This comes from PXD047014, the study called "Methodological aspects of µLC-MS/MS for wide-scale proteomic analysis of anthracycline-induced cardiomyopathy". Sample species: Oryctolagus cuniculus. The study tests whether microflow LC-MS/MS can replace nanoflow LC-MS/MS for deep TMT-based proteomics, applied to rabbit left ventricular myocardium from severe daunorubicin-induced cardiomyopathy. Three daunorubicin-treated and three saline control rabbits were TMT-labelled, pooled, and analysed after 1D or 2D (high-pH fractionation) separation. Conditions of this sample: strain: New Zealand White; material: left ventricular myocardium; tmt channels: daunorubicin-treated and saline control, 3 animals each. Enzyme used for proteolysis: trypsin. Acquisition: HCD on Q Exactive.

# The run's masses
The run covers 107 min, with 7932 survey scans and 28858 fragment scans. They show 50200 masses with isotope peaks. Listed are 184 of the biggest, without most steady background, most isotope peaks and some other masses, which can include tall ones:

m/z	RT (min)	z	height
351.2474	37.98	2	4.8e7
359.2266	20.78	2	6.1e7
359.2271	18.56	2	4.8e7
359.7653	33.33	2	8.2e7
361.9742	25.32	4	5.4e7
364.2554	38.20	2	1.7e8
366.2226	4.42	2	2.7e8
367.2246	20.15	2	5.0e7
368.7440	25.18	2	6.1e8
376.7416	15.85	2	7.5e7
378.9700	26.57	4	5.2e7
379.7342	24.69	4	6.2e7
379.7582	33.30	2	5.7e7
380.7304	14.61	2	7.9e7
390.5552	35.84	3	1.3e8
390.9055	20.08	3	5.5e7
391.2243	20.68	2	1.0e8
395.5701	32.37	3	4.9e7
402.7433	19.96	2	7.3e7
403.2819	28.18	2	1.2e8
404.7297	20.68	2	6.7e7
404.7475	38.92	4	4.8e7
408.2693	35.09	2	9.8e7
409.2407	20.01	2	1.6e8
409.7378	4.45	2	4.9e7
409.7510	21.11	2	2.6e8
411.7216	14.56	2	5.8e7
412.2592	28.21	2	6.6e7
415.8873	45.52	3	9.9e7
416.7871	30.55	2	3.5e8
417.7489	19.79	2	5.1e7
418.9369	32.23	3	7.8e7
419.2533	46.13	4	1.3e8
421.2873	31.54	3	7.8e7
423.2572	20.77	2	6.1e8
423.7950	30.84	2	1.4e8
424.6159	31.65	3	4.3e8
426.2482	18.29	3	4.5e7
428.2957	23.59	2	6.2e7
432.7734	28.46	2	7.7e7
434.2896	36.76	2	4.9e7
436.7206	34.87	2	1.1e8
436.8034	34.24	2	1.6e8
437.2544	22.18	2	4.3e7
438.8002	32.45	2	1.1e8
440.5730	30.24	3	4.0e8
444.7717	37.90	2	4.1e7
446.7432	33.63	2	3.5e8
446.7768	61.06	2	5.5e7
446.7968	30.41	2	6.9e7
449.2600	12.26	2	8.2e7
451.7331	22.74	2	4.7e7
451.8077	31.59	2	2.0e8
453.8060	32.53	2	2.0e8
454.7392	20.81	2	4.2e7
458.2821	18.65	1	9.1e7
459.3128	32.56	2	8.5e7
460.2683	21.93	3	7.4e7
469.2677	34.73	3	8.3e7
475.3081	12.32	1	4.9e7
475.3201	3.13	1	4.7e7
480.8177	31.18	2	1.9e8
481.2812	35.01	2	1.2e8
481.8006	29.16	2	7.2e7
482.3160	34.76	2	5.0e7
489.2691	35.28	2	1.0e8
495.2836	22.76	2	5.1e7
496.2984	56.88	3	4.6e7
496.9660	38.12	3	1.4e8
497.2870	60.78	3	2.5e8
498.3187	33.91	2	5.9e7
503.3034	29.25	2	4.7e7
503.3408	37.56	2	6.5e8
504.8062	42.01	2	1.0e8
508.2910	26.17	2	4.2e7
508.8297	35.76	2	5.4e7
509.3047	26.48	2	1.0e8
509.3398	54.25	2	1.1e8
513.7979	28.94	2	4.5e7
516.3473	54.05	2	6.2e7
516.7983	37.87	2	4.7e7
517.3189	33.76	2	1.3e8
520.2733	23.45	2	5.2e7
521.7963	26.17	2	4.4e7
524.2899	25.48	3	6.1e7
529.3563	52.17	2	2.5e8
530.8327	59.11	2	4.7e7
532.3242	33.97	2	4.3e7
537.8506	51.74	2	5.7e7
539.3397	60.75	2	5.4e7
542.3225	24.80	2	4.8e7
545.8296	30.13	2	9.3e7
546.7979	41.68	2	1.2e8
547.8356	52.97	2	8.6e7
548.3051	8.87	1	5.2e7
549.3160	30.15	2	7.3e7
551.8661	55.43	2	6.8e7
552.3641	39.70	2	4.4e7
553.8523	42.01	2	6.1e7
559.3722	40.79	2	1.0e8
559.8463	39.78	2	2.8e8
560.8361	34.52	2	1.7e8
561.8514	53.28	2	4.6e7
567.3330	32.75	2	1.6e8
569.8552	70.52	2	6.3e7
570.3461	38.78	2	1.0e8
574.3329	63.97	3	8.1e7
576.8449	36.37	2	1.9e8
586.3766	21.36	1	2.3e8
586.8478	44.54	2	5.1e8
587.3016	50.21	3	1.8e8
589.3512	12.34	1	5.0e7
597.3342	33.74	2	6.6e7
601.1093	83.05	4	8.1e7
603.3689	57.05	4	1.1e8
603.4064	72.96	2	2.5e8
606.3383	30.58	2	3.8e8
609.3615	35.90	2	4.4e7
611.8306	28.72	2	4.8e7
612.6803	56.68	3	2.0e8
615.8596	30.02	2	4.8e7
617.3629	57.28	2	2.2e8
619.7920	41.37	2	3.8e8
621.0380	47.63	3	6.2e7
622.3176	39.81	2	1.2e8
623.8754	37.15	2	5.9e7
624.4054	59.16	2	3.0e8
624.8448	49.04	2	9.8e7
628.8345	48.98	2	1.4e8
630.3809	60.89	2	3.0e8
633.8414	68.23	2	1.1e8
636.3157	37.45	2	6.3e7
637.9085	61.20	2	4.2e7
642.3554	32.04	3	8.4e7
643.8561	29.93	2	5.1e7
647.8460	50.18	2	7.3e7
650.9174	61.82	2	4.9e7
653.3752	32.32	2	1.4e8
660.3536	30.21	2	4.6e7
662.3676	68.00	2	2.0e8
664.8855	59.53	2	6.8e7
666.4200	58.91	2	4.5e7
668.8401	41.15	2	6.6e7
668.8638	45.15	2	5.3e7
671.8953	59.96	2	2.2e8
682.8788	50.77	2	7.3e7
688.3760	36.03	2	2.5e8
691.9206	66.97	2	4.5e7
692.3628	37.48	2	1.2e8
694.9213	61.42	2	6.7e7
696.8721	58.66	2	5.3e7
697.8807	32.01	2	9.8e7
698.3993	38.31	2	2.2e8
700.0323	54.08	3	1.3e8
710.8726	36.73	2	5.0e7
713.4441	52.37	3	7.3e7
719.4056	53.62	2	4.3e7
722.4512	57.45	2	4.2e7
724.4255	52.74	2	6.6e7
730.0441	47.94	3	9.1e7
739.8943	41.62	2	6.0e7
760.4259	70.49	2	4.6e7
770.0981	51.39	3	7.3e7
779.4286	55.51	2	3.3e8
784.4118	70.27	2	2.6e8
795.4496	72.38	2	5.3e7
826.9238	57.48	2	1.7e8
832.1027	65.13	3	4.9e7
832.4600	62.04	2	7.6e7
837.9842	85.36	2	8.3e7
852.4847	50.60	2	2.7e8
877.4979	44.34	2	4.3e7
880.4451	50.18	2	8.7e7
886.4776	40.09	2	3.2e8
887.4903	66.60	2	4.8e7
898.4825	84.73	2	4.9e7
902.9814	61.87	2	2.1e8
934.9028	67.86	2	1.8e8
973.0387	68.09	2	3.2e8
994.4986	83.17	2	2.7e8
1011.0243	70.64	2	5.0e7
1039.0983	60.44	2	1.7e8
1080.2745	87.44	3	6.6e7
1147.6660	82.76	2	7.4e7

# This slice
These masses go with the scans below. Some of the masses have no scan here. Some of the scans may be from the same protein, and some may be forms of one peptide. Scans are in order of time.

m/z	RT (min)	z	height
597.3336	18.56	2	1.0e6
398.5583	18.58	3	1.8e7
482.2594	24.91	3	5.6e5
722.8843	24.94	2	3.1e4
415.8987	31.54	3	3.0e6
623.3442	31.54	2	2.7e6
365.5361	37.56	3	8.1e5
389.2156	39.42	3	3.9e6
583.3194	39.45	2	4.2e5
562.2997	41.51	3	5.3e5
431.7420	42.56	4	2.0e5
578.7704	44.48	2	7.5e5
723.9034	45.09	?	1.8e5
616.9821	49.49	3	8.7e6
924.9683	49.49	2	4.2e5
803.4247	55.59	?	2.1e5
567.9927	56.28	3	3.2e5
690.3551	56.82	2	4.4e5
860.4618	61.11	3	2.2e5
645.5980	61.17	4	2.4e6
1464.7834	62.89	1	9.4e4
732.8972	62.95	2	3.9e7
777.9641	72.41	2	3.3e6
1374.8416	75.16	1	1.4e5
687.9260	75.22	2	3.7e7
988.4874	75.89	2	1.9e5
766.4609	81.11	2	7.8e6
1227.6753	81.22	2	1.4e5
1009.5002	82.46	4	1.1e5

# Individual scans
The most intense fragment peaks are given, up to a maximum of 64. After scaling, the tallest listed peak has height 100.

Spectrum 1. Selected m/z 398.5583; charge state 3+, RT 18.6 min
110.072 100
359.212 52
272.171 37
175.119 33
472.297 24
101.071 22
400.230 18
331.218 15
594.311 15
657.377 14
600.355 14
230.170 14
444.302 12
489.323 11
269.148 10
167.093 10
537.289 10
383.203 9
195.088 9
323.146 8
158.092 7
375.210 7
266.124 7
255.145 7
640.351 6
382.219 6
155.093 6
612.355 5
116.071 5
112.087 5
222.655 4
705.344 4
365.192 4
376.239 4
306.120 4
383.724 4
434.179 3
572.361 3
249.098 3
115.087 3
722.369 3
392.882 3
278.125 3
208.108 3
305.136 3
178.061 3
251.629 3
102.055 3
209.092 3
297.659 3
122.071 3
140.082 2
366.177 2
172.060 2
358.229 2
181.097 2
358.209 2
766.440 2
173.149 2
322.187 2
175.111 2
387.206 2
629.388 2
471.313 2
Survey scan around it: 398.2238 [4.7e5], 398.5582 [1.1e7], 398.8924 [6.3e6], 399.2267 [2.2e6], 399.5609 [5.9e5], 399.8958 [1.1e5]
Match: [TMT6plex]-EIQGHQPR (almost certain)
Peak assignments:
101.07  Imm-Q
102.06  Imm-E
110.07  Imm-H
112.09  Imm-R-NH3
158.09  y1-NH3
167.09  internal GH-CO
175.12  y1
195.09  internal GH
230.17  tag ion
255.15  y2-NH3
266.12  internal HQ
269.15  y4 2+
272.17  y2
297.66  y5 2+
323.15  internal QGH
331.22  a1
359.21  b1
382.22  y3-H2O
383.20  y3-NH3
392.88  prec-NH3 3+
400.23  y3
444.30  a2
472.30  b2
537.29  y4
572.36  a3
594.31  y5
600.36  b3
640.35  b4-NH3
657.38  b4
705.34  y6-NH3
722.37  y6

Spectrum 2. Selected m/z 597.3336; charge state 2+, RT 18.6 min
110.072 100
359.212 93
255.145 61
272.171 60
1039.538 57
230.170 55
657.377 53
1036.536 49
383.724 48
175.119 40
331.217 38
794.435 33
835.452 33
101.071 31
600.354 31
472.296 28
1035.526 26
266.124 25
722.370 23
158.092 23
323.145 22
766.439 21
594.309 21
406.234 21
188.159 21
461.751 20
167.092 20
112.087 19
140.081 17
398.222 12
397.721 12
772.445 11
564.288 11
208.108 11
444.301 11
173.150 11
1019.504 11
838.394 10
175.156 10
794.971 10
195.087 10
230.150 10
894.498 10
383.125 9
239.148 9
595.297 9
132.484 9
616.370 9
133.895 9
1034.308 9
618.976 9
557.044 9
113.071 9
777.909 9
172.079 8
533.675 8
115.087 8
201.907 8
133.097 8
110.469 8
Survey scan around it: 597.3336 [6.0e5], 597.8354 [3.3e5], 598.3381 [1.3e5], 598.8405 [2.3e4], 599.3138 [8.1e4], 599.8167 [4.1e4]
The same neutral mass as scan 1, in a different charge state and at about the same time. Recurring here: scan 1's b1, b2, b3, b4, y1, y2, y5 and y6.
Match: [TMT6plex]-EIQGHQPR (almost certain)
Peak assignments:
101.07  Imm-Q
110.07  Imm-H
112.09  Imm-R-NH3
158.09  y1-NH3
167.09  internal GH-CO
175.12  y1
195.09  internal GH
230.17  tag ion
255.15  y2-NH3
266.12  internal HQ
272.17  y2
323.15  internal QGH
331.22  a1
359.21  b1
397.72  b5 2+
444.30  a2
461.75  b6 2+
472.30  b2
594.31  y5
600.35  b3
657.38  b4
722.37  y6
766.44  a5
794.44  b5
835.45  y7

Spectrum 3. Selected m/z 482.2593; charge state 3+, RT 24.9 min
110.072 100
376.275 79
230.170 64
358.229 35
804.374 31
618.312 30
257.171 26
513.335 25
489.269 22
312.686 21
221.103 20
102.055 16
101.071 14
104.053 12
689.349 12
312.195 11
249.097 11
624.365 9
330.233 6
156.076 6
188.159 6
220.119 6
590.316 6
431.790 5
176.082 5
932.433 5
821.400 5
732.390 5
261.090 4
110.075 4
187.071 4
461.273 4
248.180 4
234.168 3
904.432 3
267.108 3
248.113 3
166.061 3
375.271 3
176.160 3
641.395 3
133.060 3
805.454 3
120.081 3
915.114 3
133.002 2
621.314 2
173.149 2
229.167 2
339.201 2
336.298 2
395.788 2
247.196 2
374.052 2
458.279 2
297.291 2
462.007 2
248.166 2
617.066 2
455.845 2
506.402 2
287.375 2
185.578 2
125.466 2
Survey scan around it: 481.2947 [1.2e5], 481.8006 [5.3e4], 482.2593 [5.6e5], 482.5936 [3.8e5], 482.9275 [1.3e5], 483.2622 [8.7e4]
Match: [TMT6plex]-QMEADQHK[TMT6plex] (almost certain)
Peak assignments:
101.07  Imm-Q
102.06  Imm-E
104.05  Imm-M
110.07  Imm-H
187.07  internal AD
230.17  tag ion
257.17  y2 2+
261.09  internal ME
312.69  y3-NH3 2+
330.23  a1
358.23  b1
376.28  y1
461.27  a2
489.27  b2
513.34  y2
590.32  a3
618.31  b3
624.37  y3-NH3
641.40  y3
689.35  b4
804.37  b5
932.43  b6

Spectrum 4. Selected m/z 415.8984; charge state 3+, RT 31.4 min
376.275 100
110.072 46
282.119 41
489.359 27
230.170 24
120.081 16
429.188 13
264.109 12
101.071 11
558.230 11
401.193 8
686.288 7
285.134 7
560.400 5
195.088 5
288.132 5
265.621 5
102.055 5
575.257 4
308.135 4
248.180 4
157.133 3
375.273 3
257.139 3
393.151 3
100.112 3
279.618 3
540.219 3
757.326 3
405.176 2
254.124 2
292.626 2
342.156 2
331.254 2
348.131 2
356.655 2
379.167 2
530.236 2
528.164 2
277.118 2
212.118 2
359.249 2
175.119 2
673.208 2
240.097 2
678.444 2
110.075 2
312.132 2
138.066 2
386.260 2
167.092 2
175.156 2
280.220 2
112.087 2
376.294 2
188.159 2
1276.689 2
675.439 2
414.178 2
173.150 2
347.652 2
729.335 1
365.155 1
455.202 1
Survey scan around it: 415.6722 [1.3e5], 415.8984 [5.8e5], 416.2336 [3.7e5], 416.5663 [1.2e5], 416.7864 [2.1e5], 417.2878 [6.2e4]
Match: SGHFEQAIK[TMT6plex] (almost certain)
Peak assignments:
101.07  Imm-Q
102.06  Imm-E
110.07  Imm-H
120.08  Imm-F
167.09  internal GH-CO
195.09  internal GH
230.17  tag ion
254.12  a3
257.14  internal HF-CO
264.11  b3-H2O
277.12  internal FE
279.62  b5 2+
282.12  b3
285.13  internal HF
342.16  internal GHF
359.25  y1-NH3
376.28  y1
379.17  b7 2+
401.19  a4
405.18  internal FEQ
414.18  internal HFE
429.19  b4
489.36  y2
530.24  a5
540.22  b5-H2O
558.23  b5
560.40  y3
686.29  b6
729.34  a7
757.33  b7

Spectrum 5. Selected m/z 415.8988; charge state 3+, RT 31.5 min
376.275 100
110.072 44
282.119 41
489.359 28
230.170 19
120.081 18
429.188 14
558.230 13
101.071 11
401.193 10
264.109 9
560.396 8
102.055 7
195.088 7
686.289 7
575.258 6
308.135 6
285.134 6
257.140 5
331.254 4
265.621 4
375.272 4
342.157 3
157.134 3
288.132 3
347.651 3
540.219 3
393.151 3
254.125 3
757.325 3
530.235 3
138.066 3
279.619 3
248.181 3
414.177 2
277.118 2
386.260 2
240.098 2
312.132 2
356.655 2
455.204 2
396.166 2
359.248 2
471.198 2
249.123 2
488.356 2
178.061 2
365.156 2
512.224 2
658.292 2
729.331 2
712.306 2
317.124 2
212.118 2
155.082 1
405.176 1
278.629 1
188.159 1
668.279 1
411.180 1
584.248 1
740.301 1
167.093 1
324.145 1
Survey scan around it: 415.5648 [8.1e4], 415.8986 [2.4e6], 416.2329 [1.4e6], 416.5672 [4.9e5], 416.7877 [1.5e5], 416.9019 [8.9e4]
The same precursor as scan 4 and at about the same time. The peaks in common include scan 4's b4, b5, b5 2+, b6, b7, y1, y2 and y3.
Match: SGHFEQAIK[TMT6plex] (almost certain)
Peak assignments:
101.07  Imm-Q
102.06  Imm-E
110.07  Imm-H
120.08  Imm-F
167.09  internal GH-CO
195.09  internal GH
230.17  tag ion
249.12  internal FE-CO
254.13  a3
257.14  internal HF-CO
264.11  b3-H2O
277.12  internal FE
279.62  b5 2+
282.12  b3
285.13  internal HF
342.16  internal GHF
359.25  y1-NH3
376.28  y1
396.17  internal HFE-H2O
401.19  a4
405.18  internal FEQ
411.18  b4-H2O
414.18  internal HFE
429.19  b4
471.20  internal GHFE
489.36  y2
530.24  a5
540.22  b5-H2O
558.23  b5
560.40  y3
658.29  a6
668.28  b6-H2O
686.29  b6
729.33  a7
740.30  b7-NH3
757.33  b7

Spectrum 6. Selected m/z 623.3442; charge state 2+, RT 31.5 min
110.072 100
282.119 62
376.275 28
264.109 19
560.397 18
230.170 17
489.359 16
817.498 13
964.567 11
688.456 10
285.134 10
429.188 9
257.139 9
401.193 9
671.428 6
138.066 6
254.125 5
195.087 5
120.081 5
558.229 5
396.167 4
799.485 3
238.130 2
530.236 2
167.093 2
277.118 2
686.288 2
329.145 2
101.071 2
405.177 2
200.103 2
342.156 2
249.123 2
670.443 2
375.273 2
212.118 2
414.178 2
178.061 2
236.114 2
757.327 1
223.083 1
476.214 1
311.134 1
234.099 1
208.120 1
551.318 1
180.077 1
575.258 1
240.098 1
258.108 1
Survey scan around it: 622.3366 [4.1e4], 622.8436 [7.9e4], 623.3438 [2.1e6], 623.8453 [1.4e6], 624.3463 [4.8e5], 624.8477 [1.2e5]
The same neutral mass as scan 4, in a different charge state and at about the same time. Recurring here: that scan's b3, b4, b5, b6, b7, y1, y2 and y3.
Match: SGHFEQAIK[TMT6plex] (almost certain)
Peak assignments:
101.07  Imm-Q
110.07  Imm-H
120.08  Imm-F
167.09  internal GH-CO
195.09  internal GH
200.10  internal QA
230.17  tag ion
240.10  internal EQ-H2O
249.12  internal FE-CO
254.13  a3
257.14  internal HF-CO
258.11  internal EQ
264.11  b3-H2O
277.12  internal FE
282.12  b3
285.13  internal HF
311.13  internal EQA-H2O
329.15  internal EQA
342.16  internal GHF
376.28  y1
396.17  internal HFE-H2O
401.19  a4
405.18  internal FEQ
414.18  internal HFE
429.19  b4
476.21  internal FEQA
489.36  y2
530.24  a5
551.32  y7 2+
558.23  b5
560.40  y3
670.44  y4-H2O
671.43  y4-NH3
686.29  b6
688.46  y4
757.33  b7
799.49  y5-H2O
817.50  y5
964.57  y6

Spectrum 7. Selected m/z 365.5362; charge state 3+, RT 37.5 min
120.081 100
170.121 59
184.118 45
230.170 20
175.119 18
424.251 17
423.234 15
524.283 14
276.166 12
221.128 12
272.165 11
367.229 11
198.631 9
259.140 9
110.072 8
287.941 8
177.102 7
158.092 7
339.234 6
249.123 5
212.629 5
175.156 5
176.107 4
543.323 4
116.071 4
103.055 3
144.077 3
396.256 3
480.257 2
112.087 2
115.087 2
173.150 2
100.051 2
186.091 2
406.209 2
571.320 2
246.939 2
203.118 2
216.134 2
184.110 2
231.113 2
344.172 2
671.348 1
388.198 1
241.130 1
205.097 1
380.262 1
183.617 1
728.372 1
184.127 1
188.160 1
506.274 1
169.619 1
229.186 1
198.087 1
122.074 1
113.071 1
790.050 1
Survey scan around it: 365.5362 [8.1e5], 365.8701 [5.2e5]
Match: [TMT6plex]-HGFTFTR (almost certain)
Peak assignments:
110.07  Imm-H
112.09  Imm-R-NH3
120.08  Imm-F
158.09  y1-NH3
175.12  y1
177.10  internal GF-CO
184.12  b1 2+
203.12  y3-H2O 2+
205.10  internal GF
212.63  b2 2+
221.13  internal FT-CO
230.17  tag ion
231.11  internal FT-H2O
249.12  internal FT
259.14  y2-NH3
276.17  y2
339.23  a1
367.23  b1
396.26  a2
406.21  y3-NH3
423.23  y3
424.25  b2
506.27  y4-H2O
524.28  y4
543.32  a3
571.32  b3
671.35  y5
728.37  y6

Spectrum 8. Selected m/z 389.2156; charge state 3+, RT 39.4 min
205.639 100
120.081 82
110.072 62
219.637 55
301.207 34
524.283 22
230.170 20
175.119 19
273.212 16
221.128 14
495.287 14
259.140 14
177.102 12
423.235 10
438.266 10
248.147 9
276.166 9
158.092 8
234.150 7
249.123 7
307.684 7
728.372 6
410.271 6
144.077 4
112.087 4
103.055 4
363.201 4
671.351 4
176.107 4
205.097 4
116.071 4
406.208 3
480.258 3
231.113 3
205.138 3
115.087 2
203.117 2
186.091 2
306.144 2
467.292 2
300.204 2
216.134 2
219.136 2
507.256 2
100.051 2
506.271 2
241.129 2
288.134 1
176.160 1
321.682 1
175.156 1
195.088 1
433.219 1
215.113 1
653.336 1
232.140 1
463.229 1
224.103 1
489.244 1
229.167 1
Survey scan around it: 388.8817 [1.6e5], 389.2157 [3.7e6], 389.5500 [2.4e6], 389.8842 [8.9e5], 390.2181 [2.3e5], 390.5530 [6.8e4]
Relative to scan 7, this peptide measures about 71.04 Da heavier. Recurring here: that scan's y1, y2, y3, y4, y5 and y6. Shifted by that mass, divided by the ion's charge: scan 7's b1 to 438.27 (b2 here), b1 2+ to 219.64 (b2 2+ here), b2 to 495.29 (b3 here), b2 2+ to 248.15 (b3 2+ here).
Match: [TMT6plex]-AHGFTFTR (almost certain)
Peak assignments:
110.07  Imm-H
112.09  Imm-R-NH3
120.08  Imm-F
158.09  y1-NH3
175.12  y1
177.10  internal GF-CO
195.09  internal HG
203.12  y3-H2O 2+
205.10  internal GF
219.64  b2 2+
221.13  internal FT-CO
230.17  tag ion
231.11  internal FT-H2O
248.15  b3 2+
249.12  internal FT
259.14  y2-NH3
273.21  a1
276.17  y2
288.13  internal GFT-H2O
301.21  b1
306.14  internal GFT
321.68  b4 2+
363.20  b5-H2O 2+
406.21  y3-NH3
410.27  a2
423.24  y3
433.22  y7 2+
438.27  b2
467.29  a3
495.29  b3
506.27  y4-H2O
507.26  y4-NH3
524.28  y4
653.34  y5-H2O
671.35  y5
728.37  y6

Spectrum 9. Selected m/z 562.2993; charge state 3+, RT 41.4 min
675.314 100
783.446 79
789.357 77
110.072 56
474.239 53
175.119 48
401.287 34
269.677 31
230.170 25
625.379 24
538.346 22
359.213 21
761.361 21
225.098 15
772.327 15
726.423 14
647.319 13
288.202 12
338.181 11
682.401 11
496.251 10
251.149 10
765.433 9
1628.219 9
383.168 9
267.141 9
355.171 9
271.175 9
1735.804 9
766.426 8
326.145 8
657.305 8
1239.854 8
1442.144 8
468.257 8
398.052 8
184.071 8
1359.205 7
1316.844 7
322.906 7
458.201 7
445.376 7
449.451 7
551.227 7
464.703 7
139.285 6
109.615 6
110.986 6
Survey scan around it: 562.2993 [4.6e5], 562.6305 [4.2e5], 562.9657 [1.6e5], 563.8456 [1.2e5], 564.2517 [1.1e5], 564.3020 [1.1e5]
Match: [TMT6plex]-EDSNNLGTSHLLR (almost certain)
Peak assignments:
110.07  Imm-H
175.12  y1
225.10  internal SH
230.17  tag ion
251.15  internal HL
269.68  y4 2+
271.18  y2-NH3
288.20  y2
326.15  internal TSH
338.18  internal SHL
359.21  b1
383.17  internal GTSH
401.29  y3
474.24  b2
538.35  y4
625.38  y5
647.32  a4
657.31  b4-H2O
675.31  b4
726.42  y6
761.36  a5
765.43  y7-H2O
766.43  y7-NH3
772.33  b5-NH3
783.45  y7
789.36  b5

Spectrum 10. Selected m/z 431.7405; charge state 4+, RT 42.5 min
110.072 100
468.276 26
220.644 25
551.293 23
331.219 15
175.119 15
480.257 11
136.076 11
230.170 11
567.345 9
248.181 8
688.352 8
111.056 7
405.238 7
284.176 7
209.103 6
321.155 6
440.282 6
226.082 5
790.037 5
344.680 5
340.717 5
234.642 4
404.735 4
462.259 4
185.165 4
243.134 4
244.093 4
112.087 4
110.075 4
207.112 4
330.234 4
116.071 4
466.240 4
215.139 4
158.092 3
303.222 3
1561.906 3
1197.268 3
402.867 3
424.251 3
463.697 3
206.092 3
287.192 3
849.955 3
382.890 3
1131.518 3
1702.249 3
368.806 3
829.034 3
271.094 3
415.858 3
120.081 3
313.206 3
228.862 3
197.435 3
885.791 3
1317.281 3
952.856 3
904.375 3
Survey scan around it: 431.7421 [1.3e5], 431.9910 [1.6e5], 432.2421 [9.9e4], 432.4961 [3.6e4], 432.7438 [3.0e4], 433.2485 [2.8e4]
Match: [TMT6plex]-THVIENLHAAAYR (almost certain)
Peak assignments:
110.07  Imm-H
112.09  Imm-R-NH3
136.08  Imm-Y
158.09  y1-NH3
175.12  y1
209.10  internal HA
215.14  internal IE-CO
226.08  internal EN-H2O
230.17  tag ion
234.64  b2 2+
243.13  internal IE
244.09  internal EN
284.18  b3 2+
303.22  a1
321.16  y2-NH3
331.22  b1
340.72  b4 2+
344.68  y6 2+
405.24  b5 2+
440.28  a2
462.26  b6 2+
468.28  b2
480.26  y4
551.29  y5
567.35  b3
688.35  y6

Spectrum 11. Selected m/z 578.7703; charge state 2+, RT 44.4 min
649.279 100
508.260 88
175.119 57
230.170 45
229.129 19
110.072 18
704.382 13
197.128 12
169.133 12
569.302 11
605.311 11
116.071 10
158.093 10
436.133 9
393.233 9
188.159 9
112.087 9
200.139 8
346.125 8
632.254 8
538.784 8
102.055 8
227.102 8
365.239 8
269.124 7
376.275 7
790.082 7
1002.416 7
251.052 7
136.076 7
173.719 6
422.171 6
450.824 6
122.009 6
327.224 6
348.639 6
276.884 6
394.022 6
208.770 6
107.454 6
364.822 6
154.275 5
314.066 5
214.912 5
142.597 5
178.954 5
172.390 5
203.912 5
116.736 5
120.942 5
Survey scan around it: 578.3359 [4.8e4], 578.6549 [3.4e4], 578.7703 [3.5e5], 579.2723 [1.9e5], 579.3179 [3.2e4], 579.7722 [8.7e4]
Match: [TMT6plex]-YDPVC[Methylthio]ER (highly likely)
Peak assignments:
102.06  Imm-E
112.09  Imm-R-NH3
136.08  Imm-Y
158.09  y1-NH3
169.13  internal PV-CO
175.12  y1
197.13  internal PV
230.17  tag ion
346.13  internal PVC[Methylthio]
365.24  a1
393.23  b1
436.13  y3-NH3
508.26  b2
605.31  b3
632.25  y5-NH3
649.28  y5
704.38  b4

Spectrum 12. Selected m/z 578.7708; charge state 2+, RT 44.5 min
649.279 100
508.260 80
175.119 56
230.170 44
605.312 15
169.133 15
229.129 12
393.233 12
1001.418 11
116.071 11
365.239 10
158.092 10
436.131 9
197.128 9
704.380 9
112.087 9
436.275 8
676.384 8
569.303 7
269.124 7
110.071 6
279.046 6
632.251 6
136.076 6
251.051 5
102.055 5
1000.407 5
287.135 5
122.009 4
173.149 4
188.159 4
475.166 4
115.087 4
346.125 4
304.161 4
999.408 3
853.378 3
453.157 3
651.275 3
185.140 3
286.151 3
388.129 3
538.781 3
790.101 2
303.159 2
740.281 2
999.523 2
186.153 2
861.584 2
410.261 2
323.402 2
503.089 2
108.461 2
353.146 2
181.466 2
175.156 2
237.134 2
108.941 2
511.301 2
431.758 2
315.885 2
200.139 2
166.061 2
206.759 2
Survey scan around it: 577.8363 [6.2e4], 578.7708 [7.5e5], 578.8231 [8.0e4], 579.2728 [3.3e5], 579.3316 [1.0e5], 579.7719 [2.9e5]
The same precursor as scan 11 and at about the same time. Recurring here: scan 11's b1, b2, b3, b4, y1 and y5.
Match: [TMT6plex]-YDPVC[Methylthio]ER (almost certain)
Peak assignments:
102.06  Imm-E
112.09  Imm-R-NH3
136.08  Imm-Y
158.09  y1-NH3
169.13  internal PV-CO
175.12  y1
197.13  internal PV
230.17  tag ion
251.05  internal C[Methylthio]E-CO
279.05  internal C[Methylthio]E
286.15  y2-H2O
287.14  y2-NH3
304.16  y2
346.13  internal PVC[Methylthio]
365.24  a1
393.23  b1
436.13  y3-NH3
453.16  y3
475.17  internal PVC[Methylthio]E
508.26  b2
605.31  b3
632.25  y5-NH3
649.28  y5
676.38  a4
704.38  b4
853.38  b5

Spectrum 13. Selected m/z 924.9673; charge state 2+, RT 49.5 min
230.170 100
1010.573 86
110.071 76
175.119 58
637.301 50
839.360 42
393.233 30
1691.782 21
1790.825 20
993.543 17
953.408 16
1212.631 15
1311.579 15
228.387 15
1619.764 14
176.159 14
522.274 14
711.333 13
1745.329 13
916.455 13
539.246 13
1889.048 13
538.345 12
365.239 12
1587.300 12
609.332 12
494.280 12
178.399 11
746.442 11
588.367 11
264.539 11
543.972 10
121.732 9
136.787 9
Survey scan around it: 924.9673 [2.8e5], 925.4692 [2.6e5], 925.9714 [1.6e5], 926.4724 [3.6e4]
Against scan 9, this peptide measures about 164.04 Da heavier. The peaks in common include scan 9's y1 and y4. Moved by the same mass: that scan's b4 to 839.36 (b5 here), b5 to 953.41 (b6 here).
Match: [TMT6plex]-YEDSN[Deamidated]NLGTSHLLR (almost certain)
Peak assignments:
110.07  Imm-H
175.12  y1
230.17  tag ion
365.24  a1
393.23  b1
494.28  a2
522.27  b2
538.35  y4
637.30  b3
839.36  b5
916.46  prec-NH3 2+
953.41  b6
993.54  y9-NH3
1010.57  y9
1212.63  y11
1311.58  b10

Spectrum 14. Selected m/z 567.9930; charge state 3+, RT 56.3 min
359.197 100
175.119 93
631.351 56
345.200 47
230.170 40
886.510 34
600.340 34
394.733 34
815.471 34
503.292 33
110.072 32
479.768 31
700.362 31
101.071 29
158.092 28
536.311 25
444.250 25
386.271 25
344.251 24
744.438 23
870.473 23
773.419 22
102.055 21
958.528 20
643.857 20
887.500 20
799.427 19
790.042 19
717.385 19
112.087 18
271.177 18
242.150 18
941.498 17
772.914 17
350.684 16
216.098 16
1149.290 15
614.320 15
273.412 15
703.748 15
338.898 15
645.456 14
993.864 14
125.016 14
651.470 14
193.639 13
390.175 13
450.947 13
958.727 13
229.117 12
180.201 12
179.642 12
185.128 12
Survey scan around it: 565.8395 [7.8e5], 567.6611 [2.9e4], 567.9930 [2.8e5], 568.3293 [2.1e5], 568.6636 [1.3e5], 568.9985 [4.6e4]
Match: [TMT6plex]-RW[Oxidation]EVAALQSQLR (more likely than not)
Peak assignments:
101.07  Imm-Q
102.06  Imm-E
112.09  Imm-R-NH3
158.09  y1-NH3
175.12  y1
185.13  internal AL
193.64  b1 2+
216.10  internal QS
229.12  internal EV
230.17  tag ion
242.15  internal LQ
271.18  y2-NH3
350.68  b3-NH3 2+
359.20  b3 2+
386.27  b1
444.25  b5 2+
479.77  b6 2+
503.29  y4
536.31  b7 2+
600.34  b8 2+
614.32  y5-NH3
631.35  y5
643.86  b9 2+
700.36  b3-NH3
717.39  b3
744.44  y6
799.43  b4-NH3
815.47  y7
870.47  b5-NH3
886.51  y8
887.50  b5
941.50  b6-NH3
958.53  b6

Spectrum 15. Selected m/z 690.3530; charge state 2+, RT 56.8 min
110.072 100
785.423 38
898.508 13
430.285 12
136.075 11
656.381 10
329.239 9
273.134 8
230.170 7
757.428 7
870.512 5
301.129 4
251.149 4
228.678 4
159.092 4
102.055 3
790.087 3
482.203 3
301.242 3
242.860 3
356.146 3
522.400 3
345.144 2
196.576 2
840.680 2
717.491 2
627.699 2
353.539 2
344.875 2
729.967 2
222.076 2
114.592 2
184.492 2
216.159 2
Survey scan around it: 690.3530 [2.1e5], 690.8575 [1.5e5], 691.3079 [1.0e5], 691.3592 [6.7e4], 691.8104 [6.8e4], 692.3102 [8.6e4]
Match: [TMT6plex]-VTPEELHYY (highly likely)
Peak assignments:
102.06  Imm-E
110.07  Imm-H
136.08  Imm-Y
230.17  tag ion
251.15  internal LH
273.13  internal HY-CO
301.13  internal HY
301.24  a1
329.24  b1
345.14  y2
356.15  internal PEE
430.29  b2
482.20  y3
656.38  b4
757.43  a5
785.42  b5
870.51  a6
898.51  b6

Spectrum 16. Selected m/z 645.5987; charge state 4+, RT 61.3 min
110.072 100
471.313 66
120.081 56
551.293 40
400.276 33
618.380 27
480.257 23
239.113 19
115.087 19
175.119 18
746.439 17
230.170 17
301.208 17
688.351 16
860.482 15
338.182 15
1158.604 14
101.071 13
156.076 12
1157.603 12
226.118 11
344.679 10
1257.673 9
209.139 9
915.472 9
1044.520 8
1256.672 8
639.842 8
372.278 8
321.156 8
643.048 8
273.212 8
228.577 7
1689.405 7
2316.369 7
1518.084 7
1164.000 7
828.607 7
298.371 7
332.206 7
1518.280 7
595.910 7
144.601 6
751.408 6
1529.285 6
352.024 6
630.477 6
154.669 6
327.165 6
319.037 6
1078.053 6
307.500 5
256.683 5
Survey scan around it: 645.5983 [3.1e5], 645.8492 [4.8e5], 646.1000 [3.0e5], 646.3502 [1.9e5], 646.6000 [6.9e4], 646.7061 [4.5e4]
Compared with scan 10, the neutral mass is about 855.43 Da heavier. The peaks in common include that scan's y1, y4, y5, y6 and y6 2+.
Match: [TMT6plex]-AVAFQNPQTHVIENLHAAAYR (almost certain)
Peak assignments:
101.07  Imm-Q
110.07  Imm-H
120.08  Imm-F
175.12  y1
226.12  internal PQ
230.17  tag ion
239.11  internal TH
273.21  a1
301.21  b1
321.16  y2-NH3
327.17  internal PQT
338.18  y2
344.68  y6 2+
372.28  a2
400.28  b2
471.31  b3
480.26  y4
551.29  y5
618.38  b4
688.35  y6
746.44  b5
860.48  b6
915.47  y8
1044.52  y9
1157.60  y10
1158.60  y10 13C
1256.67  y11
1257.67  y11 13C

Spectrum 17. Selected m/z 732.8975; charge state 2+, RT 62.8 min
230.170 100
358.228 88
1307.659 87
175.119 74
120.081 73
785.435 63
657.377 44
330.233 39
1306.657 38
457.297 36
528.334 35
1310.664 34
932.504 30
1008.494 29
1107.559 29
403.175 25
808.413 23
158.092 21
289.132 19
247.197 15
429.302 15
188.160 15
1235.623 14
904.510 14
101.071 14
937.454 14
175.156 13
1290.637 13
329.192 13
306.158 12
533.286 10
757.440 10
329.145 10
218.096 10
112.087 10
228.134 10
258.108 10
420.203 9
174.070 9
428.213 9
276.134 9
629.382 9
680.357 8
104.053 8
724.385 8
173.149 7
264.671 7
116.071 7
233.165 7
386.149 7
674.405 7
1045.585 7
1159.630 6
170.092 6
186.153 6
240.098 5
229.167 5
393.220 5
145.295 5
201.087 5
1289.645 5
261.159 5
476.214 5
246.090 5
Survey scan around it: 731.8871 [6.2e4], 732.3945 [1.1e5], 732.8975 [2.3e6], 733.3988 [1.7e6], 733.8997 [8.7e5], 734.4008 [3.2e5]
Match: [TMT6plex]-QVAEQFLNMR (almost certain)
Peak assignments:
101.07  Imm-Q
104.05  Imm-M
112.09  Imm-R-NH3
120.08  Imm-F
158.09  y1-NH3
175.12  y1
201.09  internal AE
218.10  internal NM-CO
228.13  internal LN
230.17  tag ion
233.17  internal FL-CO
240.10  internal EQ-H2O
246.09  internal NM
258.11  internal EQ
261.16  internal FL
276.13  internal QF
289.13  y2-NH3
306.16  y2
329.15  internal AEQ
330.23  a1
358.23  b1
403.18  y3-NH3
420.20  y3
428.21  internal VAEQ
429.30  a2
457.30  b2
476.21  internal AEQF
528.33  b3
533.29  y4
629.38  a4
657.38  b4
680.36  y5
724.39  prec-NH3 2+
757.44  a5
785.44  b5
808.41  y6
904.51  a6
932.50  b6
937.45  y7
1008.49  y8
1045.59  b7
1107.56  y9
1159.63  b8

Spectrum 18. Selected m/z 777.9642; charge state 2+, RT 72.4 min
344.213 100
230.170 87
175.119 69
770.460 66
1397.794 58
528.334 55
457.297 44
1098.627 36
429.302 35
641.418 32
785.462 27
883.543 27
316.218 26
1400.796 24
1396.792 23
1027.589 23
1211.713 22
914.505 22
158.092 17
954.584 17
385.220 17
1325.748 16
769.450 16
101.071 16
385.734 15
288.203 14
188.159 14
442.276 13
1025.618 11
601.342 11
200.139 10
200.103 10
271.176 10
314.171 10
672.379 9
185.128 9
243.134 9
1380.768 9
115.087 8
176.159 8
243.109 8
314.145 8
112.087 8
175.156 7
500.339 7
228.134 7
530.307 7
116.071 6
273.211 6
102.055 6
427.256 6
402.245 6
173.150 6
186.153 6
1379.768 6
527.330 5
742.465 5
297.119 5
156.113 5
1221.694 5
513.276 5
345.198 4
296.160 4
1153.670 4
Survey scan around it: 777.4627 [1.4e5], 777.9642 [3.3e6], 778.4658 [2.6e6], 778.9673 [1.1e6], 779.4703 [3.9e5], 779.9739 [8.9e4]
Match: [TMT6plex]-NLALELAAQNIR (almost certain)
Peak assignments:
101.07  Imm-Q
102.06  Imm-E
112.09  Imm-R-NH3
158.09  y1-NH3
175.12  y1
185.13  internal LA
200.10  internal AQ
200.14  internal NI-CO
228.13  internal NI
230.17  tag ion
243.11  internal QN
243.13  internal LE
271.18  y2-NH3
288.20  y2
296.16  internal ALE-H2O
314.15  internal AQN
314.17  internal ALE
316.22  a1
344.21  b1
385.22  y3-NH3
402.25  y3
427.26  internal LALE
429.30  a2
457.30  b2
500.34  a3
513.28  y4-NH3
528.33  b3
530.31  y4
601.34  y5
641.42  b4
672.38  y6
742.47  a5
769.45  prec-NH3 2+
770.46  b5
785.46  y7
883.54  b6
914.51  y8
954.58  b7
1025.62  b8
1027.59  y9
1098.63  y10
1153.67  b9
1211.71  y11

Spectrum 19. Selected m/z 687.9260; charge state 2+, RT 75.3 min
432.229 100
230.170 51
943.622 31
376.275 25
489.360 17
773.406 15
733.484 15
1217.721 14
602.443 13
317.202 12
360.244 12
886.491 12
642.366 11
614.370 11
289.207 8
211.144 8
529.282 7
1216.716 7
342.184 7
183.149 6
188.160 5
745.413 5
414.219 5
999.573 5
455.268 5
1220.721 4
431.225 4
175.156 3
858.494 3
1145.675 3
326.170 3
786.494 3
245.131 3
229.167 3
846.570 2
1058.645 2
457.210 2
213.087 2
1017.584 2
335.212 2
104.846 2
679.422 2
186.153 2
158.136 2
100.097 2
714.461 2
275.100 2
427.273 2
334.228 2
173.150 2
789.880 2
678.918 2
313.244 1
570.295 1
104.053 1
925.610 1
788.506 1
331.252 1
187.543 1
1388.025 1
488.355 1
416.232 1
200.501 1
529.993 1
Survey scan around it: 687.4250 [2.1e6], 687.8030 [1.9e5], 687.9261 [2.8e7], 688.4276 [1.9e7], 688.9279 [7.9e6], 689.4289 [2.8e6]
Match: [TMT6plex]-SDPIMLLK[TMT6plex] (almost certain)
Peak assignments:
104.05  Imm-M
183.15  internal PI-CO
211.14  internal PI
213.09  internal DP
230.17  tag ion
245.13  internal IM
289.21  a1
317.20  b1
326.17  internal DPI
342.18  internal PIM
376.28  y1
414.22  b2-H2O
432.23  b2
455.27  internal PIML
457.21  internal DPIM
489.36  y2
529.28  b3
602.44  y3
614.37  a4
642.37  b4
678.92  prec-H2O 2+
679.42  prec-H2O 2+ 13C
733.48  y4
745.41  a5
773.41  b5
846.57  y5
858.49  a6
886.49  b6
943.62  y6
999.57  b7
1058.65  y7

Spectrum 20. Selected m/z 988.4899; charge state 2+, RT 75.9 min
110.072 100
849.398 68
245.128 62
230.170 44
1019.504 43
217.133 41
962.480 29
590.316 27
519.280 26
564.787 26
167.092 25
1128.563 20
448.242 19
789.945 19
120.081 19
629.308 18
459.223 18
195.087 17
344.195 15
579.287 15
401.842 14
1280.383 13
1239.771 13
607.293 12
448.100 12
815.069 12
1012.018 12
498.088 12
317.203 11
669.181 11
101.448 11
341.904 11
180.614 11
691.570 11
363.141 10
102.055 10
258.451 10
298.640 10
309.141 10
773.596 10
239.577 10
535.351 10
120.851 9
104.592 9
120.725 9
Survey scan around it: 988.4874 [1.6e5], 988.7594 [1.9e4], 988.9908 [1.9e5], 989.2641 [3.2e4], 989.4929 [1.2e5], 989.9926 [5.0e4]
Match: [TMT6plex]-SMAASGN[Deamidated]LGHTPFVDEL (almost certain)
Peak assignments:
102.06  Imm-E
110.07  Imm-H
120.08  Imm-F
230.17  tag ion
317.20  b1
344.20  internal PFV
448.24  b2
459.22  internal PFVD
519.28  b3
590.32  b4
629.31  b11 2+
849.40  b7
962.48  b8
1019.50  b9

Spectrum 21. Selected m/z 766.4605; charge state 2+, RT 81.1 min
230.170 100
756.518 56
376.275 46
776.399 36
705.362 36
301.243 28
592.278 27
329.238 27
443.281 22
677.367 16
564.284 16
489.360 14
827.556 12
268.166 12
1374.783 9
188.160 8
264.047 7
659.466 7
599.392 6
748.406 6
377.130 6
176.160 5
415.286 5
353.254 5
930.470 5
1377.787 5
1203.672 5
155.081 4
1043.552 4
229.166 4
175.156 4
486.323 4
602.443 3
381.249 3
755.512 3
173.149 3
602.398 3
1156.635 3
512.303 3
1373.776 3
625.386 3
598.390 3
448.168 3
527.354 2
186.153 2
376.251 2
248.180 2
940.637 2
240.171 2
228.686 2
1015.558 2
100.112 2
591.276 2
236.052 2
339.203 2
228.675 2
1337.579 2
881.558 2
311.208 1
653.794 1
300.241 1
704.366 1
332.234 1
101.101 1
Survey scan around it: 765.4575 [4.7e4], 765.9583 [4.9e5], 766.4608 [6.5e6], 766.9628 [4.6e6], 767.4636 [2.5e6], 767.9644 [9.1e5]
Match: [TMT6plex]-VNC[Methylthio]LAPGLIK[TMT6plex] (almost certain)
Peak assignments:
155.08  internal PG
230.17  tag ion
236.05  internal NC[Methylthio]-CO
264.05  internal NC[Methylthio]
268.17  internal PGL
301.24  a1
329.24  b1
339.20  internal LAPG
376.28  y1
377.13  internal NC[Methylthio]L
381.25  internal PGLI
415.29  a2
443.28  b2
448.17  internal NC[Methylthio]LA
489.36  y2
564.28  a3
592.28  b3
602.44  y3
659.47  y4
677.37  a4
705.36  b4
748.41  a5
756.52  y5
776.40  b5
827.56  y6
930.47  b7
940.64  y7
1015.56  a8
1043.55  b8
1156.64  b9
1203.67  y9

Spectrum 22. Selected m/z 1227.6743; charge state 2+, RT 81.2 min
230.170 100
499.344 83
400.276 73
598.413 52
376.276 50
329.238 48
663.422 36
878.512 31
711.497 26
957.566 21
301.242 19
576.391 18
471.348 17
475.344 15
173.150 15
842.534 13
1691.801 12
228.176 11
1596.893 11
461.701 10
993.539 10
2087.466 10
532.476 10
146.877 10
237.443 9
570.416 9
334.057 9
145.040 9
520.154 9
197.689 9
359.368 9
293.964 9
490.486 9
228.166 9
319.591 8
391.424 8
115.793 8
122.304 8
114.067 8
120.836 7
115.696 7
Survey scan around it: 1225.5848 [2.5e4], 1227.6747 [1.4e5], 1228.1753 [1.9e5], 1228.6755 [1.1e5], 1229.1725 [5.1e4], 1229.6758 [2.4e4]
Match: [TMT6plex]-VAVVLMDTQGAFDSQSTVK[TMT6plex] (almost certain)
Peak assignments:
230.17  tag ion
301.24  a1
329.24  b1
376.28  y1
400.28  b2
471.35  a3
475.34  y2
499.34  b3
570.42  a4
576.39  y3
598.41  b4
663.42  y4
711.50  b5
842.53  b6
878.51  y6
957.57  b7
993.54  y7

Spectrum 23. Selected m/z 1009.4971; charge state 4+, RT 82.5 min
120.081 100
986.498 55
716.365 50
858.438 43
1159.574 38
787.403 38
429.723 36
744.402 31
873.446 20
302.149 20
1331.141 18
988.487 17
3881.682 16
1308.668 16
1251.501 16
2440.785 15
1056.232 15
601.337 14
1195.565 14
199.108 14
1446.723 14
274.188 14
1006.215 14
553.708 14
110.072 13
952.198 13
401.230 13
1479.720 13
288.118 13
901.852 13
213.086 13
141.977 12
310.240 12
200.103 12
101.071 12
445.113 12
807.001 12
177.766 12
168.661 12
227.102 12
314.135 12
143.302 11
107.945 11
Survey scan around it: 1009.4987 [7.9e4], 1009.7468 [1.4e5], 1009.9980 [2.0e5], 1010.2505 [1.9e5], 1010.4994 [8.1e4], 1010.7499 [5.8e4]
Match: [TMT6plex]-EIEDAAQFATADPEPPLEELGHHIYSSNPPFEVR (highly likely)
Peak assignments:
101.07  Imm-Q
110.07  Imm-H
120.08  Imm-F
199.11  internal PE-CO
200.10  internal AQ
213.09  internal DP
227.10  internal PE
274.19  y2
288.12  internal TAD
429.72  y7 2+
601.34  b3
716.37  b4
744.40  y6
787.40  b5
858.44  b6
986.50  b7
1159.57  y20 2+
1195.57  y10
1308.67  y11

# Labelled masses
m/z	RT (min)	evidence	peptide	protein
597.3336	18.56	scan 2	[TMT6plex]-EIQGHQPR	SPTBN1
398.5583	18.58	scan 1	[TMT6plex]-EIQGHQPR	SPTBN1
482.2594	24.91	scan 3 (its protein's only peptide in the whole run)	[TMT6plex]-QMEADQHK[TMT6plex]	Paralemmin-1 (G1TUD5) (rests on one peptide)
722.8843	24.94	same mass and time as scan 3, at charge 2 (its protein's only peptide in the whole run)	[TMT6plex]-QMEADQHK[TMT6plex]	Paralemmin-1 (G1TUD5) (rests on one peptide)
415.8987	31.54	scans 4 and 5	SGHFEQAIK[TMT6plex]	SPTBN1
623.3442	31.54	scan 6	SGHFEQAIK[TMT6plex]	SPTBN1
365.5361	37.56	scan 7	[TMT6plex]-HGFTFTR	PDHA1
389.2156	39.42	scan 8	[TMT6plex]-AHGFTFTR	PDHA1
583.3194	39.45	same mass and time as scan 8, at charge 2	[TMT6plex]-AHGFTFTR	PDHA1
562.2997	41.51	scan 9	[TMT6plex]-EDSNNLGTSHLLR	Cytochrome b-c1 complex subunit 2, mitochondrial (G1SKN0)
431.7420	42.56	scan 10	[TMT6plex]-THVIENLHAAAYR	Cytochrome b-c1 complex subunit 2, mitochondrial (G1SKN0)
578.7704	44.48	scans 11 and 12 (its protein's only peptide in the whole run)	[TMT6plex]-YDPVC[Methylthio]ER	C8A (rests on one peptide)
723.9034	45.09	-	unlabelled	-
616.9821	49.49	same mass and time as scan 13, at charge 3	[TMT6plex]-YEDSN[Deamidated]NLGTSHLLR	Cytochrome b-c1 complex subunit 2, mitochondrial (G1SKN0)
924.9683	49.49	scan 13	[TMT6plex]-YEDSN[Deamidated]NLGTSHLLR	Cytochrome b-c1 complex subunit 2, mitochondrial (G1SKN0)
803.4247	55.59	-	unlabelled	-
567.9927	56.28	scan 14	[TMT6plex]-RW[Oxidation]EVAALQSQLR (uncertain)	Cytochrome b-c1 complex subunit 2, mitochondrial (G1SKN0), if the peptide is right
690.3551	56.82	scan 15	[TMT6plex]-VTPEELHYY	Cytochrome b-c1 complex subunit 2, mitochondrial (G1SKN0)
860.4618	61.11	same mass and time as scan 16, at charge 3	[TMT6plex]-AVAFQNPQTHVIENLHAAAYR	Cytochrome b-c1 complex subunit 2, mitochondrial (G1SKN0)
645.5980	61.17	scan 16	[TMT6plex]-AVAFQNPQTHVIENLHAAAYR	Cytochrome b-c1 complex subunit 2, mitochondrial (G1SKN0)
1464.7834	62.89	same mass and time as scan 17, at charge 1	[TMT6plex]-QVAEQFLNMR	Cytochrome b-c1 complex subunit 2, mitochondrial (G1SKN0)
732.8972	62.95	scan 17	[TMT6plex]-QVAEQFLNMR	Cytochrome b-c1 complex subunit 2, mitochondrial (G1SKN0)
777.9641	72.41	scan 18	[TMT6plex]-NLALELAAQNIR	DHRS4
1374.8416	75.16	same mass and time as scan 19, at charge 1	[TMT6plex]-SDPIMLLK[TMT6plex]	PDHA1
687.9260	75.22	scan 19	[TMT6plex]-SDPIMLLK[TMT6plex]	PDHA1
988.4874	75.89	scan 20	[TMT6plex]-SMAASGN[Deamidated]LGHTPFVDEL	Cytochrome b-c1 complex subunit 2, mitochondrial (G1SKN0)
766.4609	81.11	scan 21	[TMT6plex]-VNC[Methylthio]LAPGLIK[TMT6plex]	DHRS4
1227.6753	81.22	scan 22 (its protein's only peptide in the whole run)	[TMT6plex]-VAVVLMDTQGAFDSQSTVK[TMT6plex]	ATL3 (rests on one peptide)
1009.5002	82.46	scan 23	[TMT6plex]-EIEDAAQFATADPEPPLEELGHHIYSSNPPFEVR	PDHA1

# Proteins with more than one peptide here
- Scans 1, 2, 4, 5 and 6: 2 peptides of Spectrin beta chain (SPTBN1, G1SN11). These scans cover residues 691-699 and 1533-1540 of its 2156 residues.
- Scans 7, 8, 19 and 23: 4 peptides of Pyruvate dehydrogenase E1 component subunit alpha (PDHA1, A0A5F9DSA1). These scans cover residues 129-136, 323-330 and 354-387 of its 399 residues.
- Scans 9, 10, 13, 15, 16, 17 and 20: 7 peptides of Cytochrome b-c1 complex subunit 2, mitochondrial (LOC100347143, G1SKN0). These scans cover residues 71-84, 163-183, 200-208, 232-241 and 437-453 of its 453 residues. Scan 14 may belong here too.
- Scans 18 and 21: 2 peptides of Dehydrogenase/reductase SDR family member 4 (DHRS4, Q9GKX2). These scans cover residues 177-198 of its 260 residues.